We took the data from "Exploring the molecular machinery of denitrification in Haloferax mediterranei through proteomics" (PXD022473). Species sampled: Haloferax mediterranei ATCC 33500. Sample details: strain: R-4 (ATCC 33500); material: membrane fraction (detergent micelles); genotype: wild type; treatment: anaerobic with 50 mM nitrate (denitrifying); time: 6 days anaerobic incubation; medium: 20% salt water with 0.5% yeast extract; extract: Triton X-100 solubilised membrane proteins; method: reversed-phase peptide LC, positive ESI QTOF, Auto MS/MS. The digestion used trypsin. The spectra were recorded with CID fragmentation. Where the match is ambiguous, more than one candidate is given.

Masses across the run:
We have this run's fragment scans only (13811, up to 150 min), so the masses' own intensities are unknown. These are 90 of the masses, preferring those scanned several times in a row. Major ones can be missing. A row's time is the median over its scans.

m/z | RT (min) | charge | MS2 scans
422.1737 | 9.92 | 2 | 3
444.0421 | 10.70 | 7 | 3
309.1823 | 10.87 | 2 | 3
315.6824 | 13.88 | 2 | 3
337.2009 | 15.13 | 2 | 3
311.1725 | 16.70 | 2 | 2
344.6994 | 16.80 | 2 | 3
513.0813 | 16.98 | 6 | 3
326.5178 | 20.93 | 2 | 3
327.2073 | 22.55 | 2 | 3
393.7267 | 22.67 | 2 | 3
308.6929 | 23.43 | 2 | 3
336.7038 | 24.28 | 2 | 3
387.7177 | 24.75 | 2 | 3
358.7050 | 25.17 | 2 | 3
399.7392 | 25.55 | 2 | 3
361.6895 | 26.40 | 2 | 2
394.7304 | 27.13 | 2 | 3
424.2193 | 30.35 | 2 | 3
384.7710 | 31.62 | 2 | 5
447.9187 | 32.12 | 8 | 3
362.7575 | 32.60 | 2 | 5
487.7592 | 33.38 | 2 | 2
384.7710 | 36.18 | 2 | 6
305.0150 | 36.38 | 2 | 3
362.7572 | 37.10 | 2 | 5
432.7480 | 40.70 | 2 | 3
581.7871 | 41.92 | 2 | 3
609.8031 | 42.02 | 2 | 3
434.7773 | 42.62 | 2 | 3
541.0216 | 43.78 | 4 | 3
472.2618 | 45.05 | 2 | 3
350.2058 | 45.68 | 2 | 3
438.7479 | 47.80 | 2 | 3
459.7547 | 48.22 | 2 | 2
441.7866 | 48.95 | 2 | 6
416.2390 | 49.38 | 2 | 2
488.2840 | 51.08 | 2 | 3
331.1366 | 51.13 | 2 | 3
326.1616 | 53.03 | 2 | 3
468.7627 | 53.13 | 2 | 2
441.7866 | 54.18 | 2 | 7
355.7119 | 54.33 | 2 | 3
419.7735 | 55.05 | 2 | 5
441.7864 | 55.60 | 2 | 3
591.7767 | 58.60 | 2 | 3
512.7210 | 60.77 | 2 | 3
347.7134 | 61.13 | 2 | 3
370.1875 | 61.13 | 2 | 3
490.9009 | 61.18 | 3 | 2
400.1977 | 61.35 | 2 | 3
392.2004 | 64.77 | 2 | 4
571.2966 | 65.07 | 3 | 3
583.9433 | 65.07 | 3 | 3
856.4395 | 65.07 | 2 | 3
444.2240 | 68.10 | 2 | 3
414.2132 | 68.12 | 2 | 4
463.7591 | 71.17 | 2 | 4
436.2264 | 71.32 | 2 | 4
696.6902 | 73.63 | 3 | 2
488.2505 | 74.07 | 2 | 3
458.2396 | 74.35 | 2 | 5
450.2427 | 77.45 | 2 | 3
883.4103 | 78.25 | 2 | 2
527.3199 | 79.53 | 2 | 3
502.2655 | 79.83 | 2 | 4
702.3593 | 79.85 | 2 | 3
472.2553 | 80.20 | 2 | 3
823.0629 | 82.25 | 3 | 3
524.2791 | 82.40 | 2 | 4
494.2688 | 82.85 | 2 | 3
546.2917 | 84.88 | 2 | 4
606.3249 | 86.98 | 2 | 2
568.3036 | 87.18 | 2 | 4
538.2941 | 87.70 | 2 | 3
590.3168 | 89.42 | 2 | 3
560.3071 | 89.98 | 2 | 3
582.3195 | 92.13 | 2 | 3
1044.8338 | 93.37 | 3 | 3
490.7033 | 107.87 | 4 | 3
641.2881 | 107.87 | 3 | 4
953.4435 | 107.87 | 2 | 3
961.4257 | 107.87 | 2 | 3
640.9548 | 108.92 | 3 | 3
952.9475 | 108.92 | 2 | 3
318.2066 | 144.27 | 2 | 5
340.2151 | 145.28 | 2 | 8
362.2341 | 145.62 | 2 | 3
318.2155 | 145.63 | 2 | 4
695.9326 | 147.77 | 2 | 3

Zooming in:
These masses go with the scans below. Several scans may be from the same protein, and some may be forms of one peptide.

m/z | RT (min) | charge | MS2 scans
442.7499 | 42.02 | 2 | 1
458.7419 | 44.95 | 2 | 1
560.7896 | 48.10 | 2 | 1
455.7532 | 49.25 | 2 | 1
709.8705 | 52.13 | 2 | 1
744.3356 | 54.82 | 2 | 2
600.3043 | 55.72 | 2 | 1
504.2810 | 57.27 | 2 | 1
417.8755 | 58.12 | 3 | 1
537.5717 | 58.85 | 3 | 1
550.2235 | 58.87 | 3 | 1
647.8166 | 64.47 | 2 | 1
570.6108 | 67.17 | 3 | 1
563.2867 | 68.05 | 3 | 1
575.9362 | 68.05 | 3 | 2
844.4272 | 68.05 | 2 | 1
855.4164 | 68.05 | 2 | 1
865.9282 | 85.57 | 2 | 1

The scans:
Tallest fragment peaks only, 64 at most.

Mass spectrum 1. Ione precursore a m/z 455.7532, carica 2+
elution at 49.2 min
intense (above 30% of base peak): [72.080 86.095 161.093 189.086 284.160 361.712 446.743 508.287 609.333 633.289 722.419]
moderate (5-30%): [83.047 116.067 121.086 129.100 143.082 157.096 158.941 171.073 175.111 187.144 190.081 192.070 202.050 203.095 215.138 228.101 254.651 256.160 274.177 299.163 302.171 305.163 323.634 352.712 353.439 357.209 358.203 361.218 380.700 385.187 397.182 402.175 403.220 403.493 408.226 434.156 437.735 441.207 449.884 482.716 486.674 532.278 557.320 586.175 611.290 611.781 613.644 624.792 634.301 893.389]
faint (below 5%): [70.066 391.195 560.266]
Matched peaks: imm V 72.080, imm L/I 86.095, a2 161.093, int TL-CO 187.144, b2 189.086, int TL 215.138, y4++ 254.651, a3 274.177, b3-H2O 284.160, b3 302.171, y6-H2O++ 352.712, y3 361.218, y6++ 361.712, b4 403.220, parent-H2O++ 446.743, y4 508.287, b5-H2O 532.278, y5 609.333, y6 722.419
Proposed sequence: STLTFSVR [very likely]
From: Uncharacterized protein (HFX_2220, I3R6P9)

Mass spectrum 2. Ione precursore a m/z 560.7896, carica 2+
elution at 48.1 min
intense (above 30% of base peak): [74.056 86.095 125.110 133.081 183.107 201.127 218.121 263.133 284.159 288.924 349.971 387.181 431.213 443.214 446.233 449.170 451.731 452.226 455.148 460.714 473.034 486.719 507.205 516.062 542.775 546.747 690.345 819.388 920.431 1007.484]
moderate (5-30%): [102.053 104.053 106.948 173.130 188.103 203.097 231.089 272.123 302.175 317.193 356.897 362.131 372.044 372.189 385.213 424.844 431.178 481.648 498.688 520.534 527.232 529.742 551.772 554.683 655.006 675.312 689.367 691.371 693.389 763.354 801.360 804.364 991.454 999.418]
Matched peaks: imm L/I 86.095, imm M 104.053, a2 173.130, b2 201.127, int EAA 272.123, b3-H2O 284.159, b3 302.175, y3 317.193, b4 431.213, y4 446.233, int STEM 449.170, y8-H2O++ 451.731, parent-H2O++ 551.772, y7 819.388, y9 1007.484
Proposed sequence: LSTEMLEAAR [very likely]
From: ABC transporter permease (ugpE, I3R8K4)

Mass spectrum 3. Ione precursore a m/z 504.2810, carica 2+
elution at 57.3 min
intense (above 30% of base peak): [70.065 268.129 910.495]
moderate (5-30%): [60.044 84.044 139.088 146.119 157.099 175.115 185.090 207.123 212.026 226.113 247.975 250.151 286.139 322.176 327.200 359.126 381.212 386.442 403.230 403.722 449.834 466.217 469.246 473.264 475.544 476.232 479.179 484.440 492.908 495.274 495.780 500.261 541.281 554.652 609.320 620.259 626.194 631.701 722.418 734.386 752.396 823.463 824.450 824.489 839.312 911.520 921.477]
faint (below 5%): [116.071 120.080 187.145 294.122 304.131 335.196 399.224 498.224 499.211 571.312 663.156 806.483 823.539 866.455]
Against scan 1, the neutral mass is about 97.06 Da heavier. The peaks in common include scan 1's y6. Moved by the same mass: scan 1's b2 to 286.139 (b3 here), b3 to 399.224 (b4 here).
Matched peaks: imm S 60.044, imm P 70.065, imm F 120.080, a2 157.099, y1 175.115, b2 185.090, b3-H2O 268.129, b3 286.139, b4-H2O 381.212, b4 399.224, y7-H2O++ 403.230, y7-NH3++ 403.722, parent-H2O++ 495.274, y6 722.418, y7 823.463, y8 910.495
Proposed sequence: PSTLTFSVR [near certain]
From: Uncharacterized protein (HFX_2220, I3R6P9)

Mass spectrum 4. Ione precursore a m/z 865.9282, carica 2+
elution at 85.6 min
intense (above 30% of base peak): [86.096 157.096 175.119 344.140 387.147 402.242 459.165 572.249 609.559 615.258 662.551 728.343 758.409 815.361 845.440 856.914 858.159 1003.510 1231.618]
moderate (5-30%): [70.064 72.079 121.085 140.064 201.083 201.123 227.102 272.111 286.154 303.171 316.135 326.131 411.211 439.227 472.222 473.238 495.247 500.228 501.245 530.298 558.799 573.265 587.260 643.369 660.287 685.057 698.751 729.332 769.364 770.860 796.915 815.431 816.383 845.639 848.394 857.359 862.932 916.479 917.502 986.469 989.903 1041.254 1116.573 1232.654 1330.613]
Matched peaks: imm V 72.079, imm L/I 86.096, b1 157.096, y1 175.119, int LS 201.123, y2 303.171, int DDL 344.140, b3 387.147, y3 402.242, int DDLD 459.165, b4 500.228, y4 530.298, y10++ 558.799, a5 587.260, b5 615.258, b6 728.343, y6 758.409, b7 815.361, y7 845.440, parent-H2O++ 856.914, y8 916.479, y9-NH3 986.469, y9 1003.510, y11 1231.618
Proposed sequence: [+43.0058]-LDDLDLSASDLQVQR [very likely]
From: Uncharacterized protein (HFX_2220, I3R6P9)

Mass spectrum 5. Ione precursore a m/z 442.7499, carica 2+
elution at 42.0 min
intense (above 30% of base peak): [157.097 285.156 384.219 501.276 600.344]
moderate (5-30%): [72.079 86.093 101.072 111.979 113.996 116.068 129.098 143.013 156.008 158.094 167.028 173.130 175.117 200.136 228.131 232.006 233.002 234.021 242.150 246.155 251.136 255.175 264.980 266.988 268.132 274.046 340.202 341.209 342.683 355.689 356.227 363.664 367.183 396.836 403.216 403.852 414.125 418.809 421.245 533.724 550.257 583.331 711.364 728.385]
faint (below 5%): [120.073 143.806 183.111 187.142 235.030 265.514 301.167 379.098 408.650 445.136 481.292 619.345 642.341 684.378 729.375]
Matched peaks: imm V 72.079, imm Q 101.072, b1 157.097, y1-NH3 158.094, y1 175.117, int QV 228.131, y2 246.155, b2-NH3 268.132, b2 285.156, a3 356.227, b3 384.219, y5 501.276, y6 600.344
Proposed sequence: [+43.0058]-IQVPASAR [very likely]
From: Uncharacterized protein (HFX_2220, I3R6P9)

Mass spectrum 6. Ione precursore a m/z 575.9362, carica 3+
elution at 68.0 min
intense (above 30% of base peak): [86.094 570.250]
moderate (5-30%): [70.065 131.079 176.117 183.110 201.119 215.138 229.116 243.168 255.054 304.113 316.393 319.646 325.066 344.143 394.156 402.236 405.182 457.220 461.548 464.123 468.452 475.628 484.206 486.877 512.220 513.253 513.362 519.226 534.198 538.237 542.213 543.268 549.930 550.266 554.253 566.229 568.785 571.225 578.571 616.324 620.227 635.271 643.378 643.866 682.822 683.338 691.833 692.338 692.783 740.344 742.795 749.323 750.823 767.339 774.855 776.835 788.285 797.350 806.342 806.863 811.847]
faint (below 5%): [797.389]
Matched peaks: nothing assigned
Proposed sequence: no peptide assigned

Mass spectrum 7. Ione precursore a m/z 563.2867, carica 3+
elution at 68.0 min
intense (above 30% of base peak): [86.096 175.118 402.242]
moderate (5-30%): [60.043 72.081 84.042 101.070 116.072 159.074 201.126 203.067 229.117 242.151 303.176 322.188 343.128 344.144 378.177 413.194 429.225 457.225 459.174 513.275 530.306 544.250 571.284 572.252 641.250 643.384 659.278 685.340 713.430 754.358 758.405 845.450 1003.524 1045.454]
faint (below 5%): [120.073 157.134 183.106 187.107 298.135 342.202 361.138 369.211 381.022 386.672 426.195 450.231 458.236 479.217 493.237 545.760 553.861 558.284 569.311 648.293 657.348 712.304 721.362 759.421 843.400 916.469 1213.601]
Relative to scan 4, this peptide measures about 43.00 Da lighter. The peaks in common include scan 4's y1, y2, y3, y4, y6, y7, y8 and y9. Moved by the same mass: scan 4's b3 to 344.144, b4 to 457.225, b5 to 572.252, b6 to 685.340.
Matched peaks: imm S 60.043, imm V 72.081, imm L/I 86.096, imm Q 101.070, int SA 159.074, y1 175.118, a2 201.126, b2 229.117, y2 303.176, int LDL 342.202, b3 344.144, y3 402.242, y8-NH3++ 450.231, b4 457.225, y4-NH3 513.275, y4 530.306, b5 572.252, y5 643.384, b6 685.340, y13-H2O++ 721.362, b7-H2O 754.358, y6 758.405, b8 843.400, y7 845.450, y8 916.469, y9 1003.524, b10 1045.454, y11-H2O 1213.601
Proposed sequence: LDDLDLSASDLQVQR [near certain]
From: Uncharacterized protein (HFX_2220, I3R6P9)

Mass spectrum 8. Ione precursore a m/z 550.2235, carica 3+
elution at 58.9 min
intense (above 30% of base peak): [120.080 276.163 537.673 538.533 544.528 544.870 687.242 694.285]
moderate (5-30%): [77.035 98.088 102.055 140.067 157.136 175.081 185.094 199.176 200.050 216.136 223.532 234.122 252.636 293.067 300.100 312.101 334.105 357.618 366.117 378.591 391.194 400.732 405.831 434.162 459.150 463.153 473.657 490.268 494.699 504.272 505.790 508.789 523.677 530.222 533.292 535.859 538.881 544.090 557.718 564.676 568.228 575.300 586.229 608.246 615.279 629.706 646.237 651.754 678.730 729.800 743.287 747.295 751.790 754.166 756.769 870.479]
Matched peaks: imm E 102.055, imm F 120.080, a2 234.122, y2 276.163, y3 391.194, b4 434.162, y4 504.272, y9++ 557.718, y10++ 608.246
Proposed sequence: FNGDTGEWEALDTR and a calcium ion in place of two protons (+37.947 Da), position not fixed by the fragments [toss-up]
From: Uncharacterized protein (HFX_2220, I3R6P9), if the peptide is right

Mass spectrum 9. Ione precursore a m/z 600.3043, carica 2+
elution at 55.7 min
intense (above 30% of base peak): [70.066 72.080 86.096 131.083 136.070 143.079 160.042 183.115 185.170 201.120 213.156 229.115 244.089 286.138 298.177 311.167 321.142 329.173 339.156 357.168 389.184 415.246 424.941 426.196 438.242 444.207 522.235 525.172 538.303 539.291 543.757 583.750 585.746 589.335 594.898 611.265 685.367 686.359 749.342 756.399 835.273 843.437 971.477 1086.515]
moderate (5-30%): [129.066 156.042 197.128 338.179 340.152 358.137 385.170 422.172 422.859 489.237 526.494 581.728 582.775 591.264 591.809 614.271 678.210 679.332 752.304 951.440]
Matched peaks: imm V 72.080, imm L/I 86.096, a2 201.120, b2 229.115, b3 286.138, y2 338.179, b4 357.168, b5-H2O 426.196, b5 444.207, y4 538.303, y10++ 543.757, y5 685.367, y6 756.399, y7 843.437, y9 971.477, y10 1086.515
Proposed sequence: LDGASAFTVYR [near certain]
From: ABC transporter permease (ugpE, I3R8K4)

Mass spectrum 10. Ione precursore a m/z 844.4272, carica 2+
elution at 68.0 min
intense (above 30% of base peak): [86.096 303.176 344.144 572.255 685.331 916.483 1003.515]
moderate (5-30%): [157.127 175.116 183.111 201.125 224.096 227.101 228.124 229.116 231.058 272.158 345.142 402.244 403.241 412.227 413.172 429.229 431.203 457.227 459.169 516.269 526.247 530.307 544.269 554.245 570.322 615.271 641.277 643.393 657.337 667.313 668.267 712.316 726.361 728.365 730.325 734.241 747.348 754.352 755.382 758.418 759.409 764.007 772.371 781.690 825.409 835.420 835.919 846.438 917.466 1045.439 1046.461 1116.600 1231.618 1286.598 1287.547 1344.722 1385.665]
The same neutral mass as scan 7, in a different charge state and at about the same time. Recurring here: that scan's y1, y2, y3, y4, y5, y6, y8 and y9.
Matched peaks: imm L/I 86.096, y1 175.116, a2 201.125, b2 229.116, int DD 231.058, int LSA 272.158, y2 303.176, b3 344.144, y3 402.244, b4 457.227, int DDLD 459.169, y4 530.307, b5-H2O 554.245, b5 572.255, y5 643.393, b6 685.331, b7-H2O 754.352, y6 758.418, b7 772.371, b8-H2O 825.409, parent-H2O++ 835.420, parent-NH3++ 835.919, y8 916.483, y9 1003.515, y10 1116.600, y11 1231.618, b12 1286.598, y12 1344.722, b13 1385.665
Proposed sequence: LDDLDLSASDLQVQR [near certain]
From: Uncharacterized protein (HFX_2220, I3R6P9)

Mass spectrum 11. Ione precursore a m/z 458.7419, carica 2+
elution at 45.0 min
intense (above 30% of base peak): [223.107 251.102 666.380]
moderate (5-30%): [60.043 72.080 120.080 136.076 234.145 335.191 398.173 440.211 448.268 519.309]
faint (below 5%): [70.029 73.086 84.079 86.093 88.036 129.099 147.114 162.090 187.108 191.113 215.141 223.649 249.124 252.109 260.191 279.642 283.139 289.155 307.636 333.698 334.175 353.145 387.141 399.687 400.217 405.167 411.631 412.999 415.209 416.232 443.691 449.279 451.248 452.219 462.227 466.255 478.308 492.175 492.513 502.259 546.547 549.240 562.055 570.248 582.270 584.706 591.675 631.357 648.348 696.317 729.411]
Matched peaks: a1 60.043, imm K-NH3 84.079, imm F 120.080, imm Y 136.076, y1 147.114, int IT 215.141, a2 223.107, y2 234.145, b2 251.102, y6++ 333.698, y3 335.191, b3 398.173, y4 448.268, y5 519.309, y6 666.380
Proposed sequence: SYFAITSK [near certain]
From: Uncharacterized protein (HFX_2220, I3R6P9)

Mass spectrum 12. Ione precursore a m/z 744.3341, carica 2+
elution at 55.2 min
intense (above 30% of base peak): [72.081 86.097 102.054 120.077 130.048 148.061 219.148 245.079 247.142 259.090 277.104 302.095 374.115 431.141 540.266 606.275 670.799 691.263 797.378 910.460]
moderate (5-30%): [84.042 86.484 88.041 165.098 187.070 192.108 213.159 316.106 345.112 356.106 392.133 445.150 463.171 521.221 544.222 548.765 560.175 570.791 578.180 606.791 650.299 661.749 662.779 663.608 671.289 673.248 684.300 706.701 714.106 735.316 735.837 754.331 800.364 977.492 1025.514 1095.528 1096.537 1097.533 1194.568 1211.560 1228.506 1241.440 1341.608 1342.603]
Matched peaks: imm V 72.081, imm L/I 86.097, imm E 102.054, imm F 120.077, y1-H2O 130.048, y1 148.061, int EG 187.070, a2 219.148, b2 247.142, y2-H2O 259.090, y2 277.104, int DAD 302.095, y3-H2O 374.115, y3 392.133, int DADE 431.141, y4-H2O 445.150, y4 463.171, b10-NH3++ 540.266, b10++ 548.765, y5-H2O 560.175, y5 578.180, b11++ 606.275, b12++ 670.799, b6 684.300, y6 691.263, parent-H2O++ 735.316, parent-NH3++ 735.837, b7 797.378, b8 910.460, b9 1025.514, b10 1096.537, b10 isotope 1097.533, b11 1211.560
Proposed sequence: VFEGHNILDADEE [near certain]
From: phosphoserine phosphatase (serB, I3R8R1)

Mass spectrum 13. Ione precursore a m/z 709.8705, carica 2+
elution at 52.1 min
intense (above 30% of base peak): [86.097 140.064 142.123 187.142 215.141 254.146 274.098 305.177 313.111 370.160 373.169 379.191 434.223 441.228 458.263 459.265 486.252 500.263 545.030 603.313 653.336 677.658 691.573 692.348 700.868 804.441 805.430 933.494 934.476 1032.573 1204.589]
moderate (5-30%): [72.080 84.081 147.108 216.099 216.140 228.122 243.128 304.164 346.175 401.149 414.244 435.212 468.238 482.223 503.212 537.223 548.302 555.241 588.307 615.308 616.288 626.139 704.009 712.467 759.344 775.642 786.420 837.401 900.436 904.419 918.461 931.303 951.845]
Matched peaks: imm V 72.080, imm K-NH3 84.081, imm L/I 86.097, a2 187.142, b2 215.141, b3-H2O 254.146, y3 305.177, int TGDV 373.169, y4 434.223, a5 458.263, b5-H2O 468.238, b5 486.252, b6 615.308, y13++ 653.336, parent-H2O++ 700.868, b8 759.344, y8-H2O 786.420, y8 804.441, y9 933.494, y10 1032.573, y12 1204.589
Proposed sequence: LTGDVEGSLIEGTK [near certain]
From: phosphoserine phosphatase (serB, I3R8R1)

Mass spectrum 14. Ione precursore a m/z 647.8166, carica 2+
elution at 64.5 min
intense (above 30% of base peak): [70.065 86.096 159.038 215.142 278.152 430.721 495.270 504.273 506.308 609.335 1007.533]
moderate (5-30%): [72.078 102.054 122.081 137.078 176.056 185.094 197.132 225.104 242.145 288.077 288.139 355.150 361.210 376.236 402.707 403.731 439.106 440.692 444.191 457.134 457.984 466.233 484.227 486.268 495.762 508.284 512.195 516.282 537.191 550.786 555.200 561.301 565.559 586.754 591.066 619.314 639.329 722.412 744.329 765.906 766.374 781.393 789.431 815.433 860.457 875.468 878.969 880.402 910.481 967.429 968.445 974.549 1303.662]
Compared with scan 1, this peptide measures about 384.13 Da heavier. Recurring here: that scan's y3, y4, y5 and y6.
Matched peaks: imm P 70.065, imm V 72.078, imm L/I 86.096, imm E 102.054, b1 159.038, b2 288.077, y3 361.210, y9-H2O++ 495.270, y9-NH3++ 495.762, y9++ 504.273, y4 508.284, b5-H2O 555.200, y5 609.335, y6 722.412, y8 910.481, y9 1007.533
Proposed sequence: [+43.0058]-DEPSTLTFSVR [very likely]
From: Uncharacterized protein (HFX_2220, I3R6P9)

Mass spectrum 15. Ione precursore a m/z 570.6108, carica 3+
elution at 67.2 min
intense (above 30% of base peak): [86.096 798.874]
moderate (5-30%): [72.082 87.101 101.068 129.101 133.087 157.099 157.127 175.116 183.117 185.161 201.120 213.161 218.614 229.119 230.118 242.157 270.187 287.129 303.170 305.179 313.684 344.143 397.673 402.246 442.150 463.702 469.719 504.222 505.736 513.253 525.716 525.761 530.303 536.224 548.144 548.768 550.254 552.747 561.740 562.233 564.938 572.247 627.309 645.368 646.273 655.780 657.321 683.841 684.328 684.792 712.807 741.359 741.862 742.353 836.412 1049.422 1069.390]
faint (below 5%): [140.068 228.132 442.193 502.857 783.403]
Compared with scan 10, the neutral mass is about 21.97 Da heavier. Recurring here: that scan's b2, b3, b5, y1, y3 and y4.
Matched peaks: imm V 72.082, imm L/I 86.096, y1 175.116, a2 201.120, int QV 228.132, b2 229.119, y5-NH3++ 313.684, b3 344.143, y3 402.246, y9++ 513.253, y4 530.303, parent-NH3+++ 564.938, b5 572.247, y11++ 627.309, y12++ 683.841, y13++ 741.359, y13++ isotope 741.862, y14++ 798.874, b10-H2O 1049.422
Proposed sequence: LDDLDLSASDLQVQR, carrying a sodium ion in place of a proton (+21.982 Da) at an undetermined site [very likely]
From: Uncharacterized protein (HFX_2220, I3R6P9)

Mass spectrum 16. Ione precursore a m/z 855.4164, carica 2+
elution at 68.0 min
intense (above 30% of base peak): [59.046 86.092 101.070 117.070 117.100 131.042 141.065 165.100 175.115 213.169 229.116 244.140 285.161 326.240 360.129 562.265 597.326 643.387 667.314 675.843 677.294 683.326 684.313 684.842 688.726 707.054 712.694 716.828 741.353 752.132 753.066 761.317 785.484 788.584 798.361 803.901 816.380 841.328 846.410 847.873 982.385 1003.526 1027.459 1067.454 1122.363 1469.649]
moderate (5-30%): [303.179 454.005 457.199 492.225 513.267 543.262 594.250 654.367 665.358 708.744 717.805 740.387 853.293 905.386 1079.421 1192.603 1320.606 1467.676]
Matched peaks: nothing assigned
Proposed sequence: not identified

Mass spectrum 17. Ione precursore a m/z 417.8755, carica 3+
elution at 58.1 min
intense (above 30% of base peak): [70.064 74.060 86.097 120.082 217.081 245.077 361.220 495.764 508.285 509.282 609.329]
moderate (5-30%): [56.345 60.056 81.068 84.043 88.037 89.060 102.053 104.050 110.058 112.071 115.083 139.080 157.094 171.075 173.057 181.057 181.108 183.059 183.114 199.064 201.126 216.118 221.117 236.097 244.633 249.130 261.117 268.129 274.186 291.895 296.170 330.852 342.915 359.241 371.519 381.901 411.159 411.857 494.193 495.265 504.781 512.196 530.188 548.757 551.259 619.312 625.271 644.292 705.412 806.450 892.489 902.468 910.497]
Against scan 14, this peptide measures about 43.01 Da lighter. Shared peaks include that scan's y3, y4, y5 and y8.
Matched peaks: imm P 70.064, imm T 74.060, imm E-H2O 84.043, imm L/I 86.097, imm F 120.082, a2 217.081, b2 245.077, y2 274.186, y5-H2O++ 296.170, y3 361.220, y9-H2O++ 495.265, y9-NH3++ 495.764, y4 508.285, b5-H2O 512.196, y5 609.329, b6-H2O 625.271, y7-NH3 806.450, y8-H2O 892.489, y8 910.497
Proposed sequence: DEPSTLTFSVR [near certain]
From: Uncharacterized protein (HFX_2220, I3R6P9)

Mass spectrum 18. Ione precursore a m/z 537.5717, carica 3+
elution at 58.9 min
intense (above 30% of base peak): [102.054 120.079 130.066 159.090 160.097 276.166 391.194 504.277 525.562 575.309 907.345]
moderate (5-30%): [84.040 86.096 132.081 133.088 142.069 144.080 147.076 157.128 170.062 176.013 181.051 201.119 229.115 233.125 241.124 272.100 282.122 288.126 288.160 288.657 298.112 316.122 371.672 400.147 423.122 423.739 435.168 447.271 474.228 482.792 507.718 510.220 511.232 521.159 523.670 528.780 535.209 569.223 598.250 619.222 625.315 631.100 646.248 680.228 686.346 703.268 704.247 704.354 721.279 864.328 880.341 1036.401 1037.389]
Matched peaks: imm L/I 86.096, imm E 102.054, imm F 120.079, imm W 159.090, y2 276.166, y5++ 288.160, y3 391.194, y4 504.277, b5 535.209, y5 575.309, y6-H2O 686.346, b7-H2O 703.268, b7-NH3 704.247, y6 704.354, b7 721.279, b8 907.345, b9 1036.401
Proposed sequence: FNGDTGEWEALDTR [near certain]
From: Uncharacterized protein (HFX_2220, I3R6P9)

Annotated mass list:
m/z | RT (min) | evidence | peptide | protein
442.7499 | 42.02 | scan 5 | [+43.0058]-IQVPASAR | Uncharacterized protein (I3R6P9)
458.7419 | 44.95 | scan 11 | SYFAITSK | Uncharacterized protein (I3R6P9)
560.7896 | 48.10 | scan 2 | LSTEMLEAAR | ugpE
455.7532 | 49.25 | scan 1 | STLTFSVR | Uncharacterized protein (I3R6P9)
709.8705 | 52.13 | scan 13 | LTGDVEGSLIEGTK | serB
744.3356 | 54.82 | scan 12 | VFEGHNILDADEE | serB
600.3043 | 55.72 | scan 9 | LDGASAFTVYR | ugpE
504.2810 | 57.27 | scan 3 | PSTLTFSVR | Uncharacterized protein (I3R6P9)
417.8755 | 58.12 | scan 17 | DEPSTLTFSVR | Uncharacterized protein (I3R6P9)
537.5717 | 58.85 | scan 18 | FNGDTGEWEALDTR | Uncharacterized protein (I3R6P9)
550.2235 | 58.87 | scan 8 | FNGDTGEWEALDTR, carrying a calcium ion in place of two protons (+37.947 Da) at an undetermined site (only a guess) | Uncharacterized protein (I3R6P9), if the peptide is right
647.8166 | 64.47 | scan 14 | [+43.0058]-DEPSTLTFSVR | Uncharacterized protein (I3R6P9)
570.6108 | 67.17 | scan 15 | LDDLDLSASDLQVQR plus a sodium ion in place of a proton (+21.982 Da), site not determined | Uncharacterized protein (I3R6P9)
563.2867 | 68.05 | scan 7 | LDDLDLSASDLQVQR | Uncharacterized protein (I3R6P9)
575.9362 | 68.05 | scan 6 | unassigned | -
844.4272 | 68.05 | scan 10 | LDDLDLSASDLQVQR | Uncharacterized protein (I3R6P9)
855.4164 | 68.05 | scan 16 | unassigned | -
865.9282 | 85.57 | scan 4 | [+43.0058]-LDDLDLSASDLQVQR | Uncharacterized protein (I3R6P9)

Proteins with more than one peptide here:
- Scans 1, 3, 4, 5, 7, 10, 11, 14, 15, 17 and 18: 7 peptides of Uncharacterized protein (HFX_2220, I3R6P9). These scans cover residues 2102-2120, 2124-2152 and 2171-2178 of its 2245 residues. Scan 8 may belong here too.
- Scans 2 and 9: 2 peptides of ABC transporter permease (ugpE, I3R8K4). These scans cover residues 208-228 of its 319 residues.
- Scans 12 and 13: 2 peptides of phosphoserine phosphatase (serB, I3R8R1). These scans cover residues 128-141 and 204-216 of its 216 residues.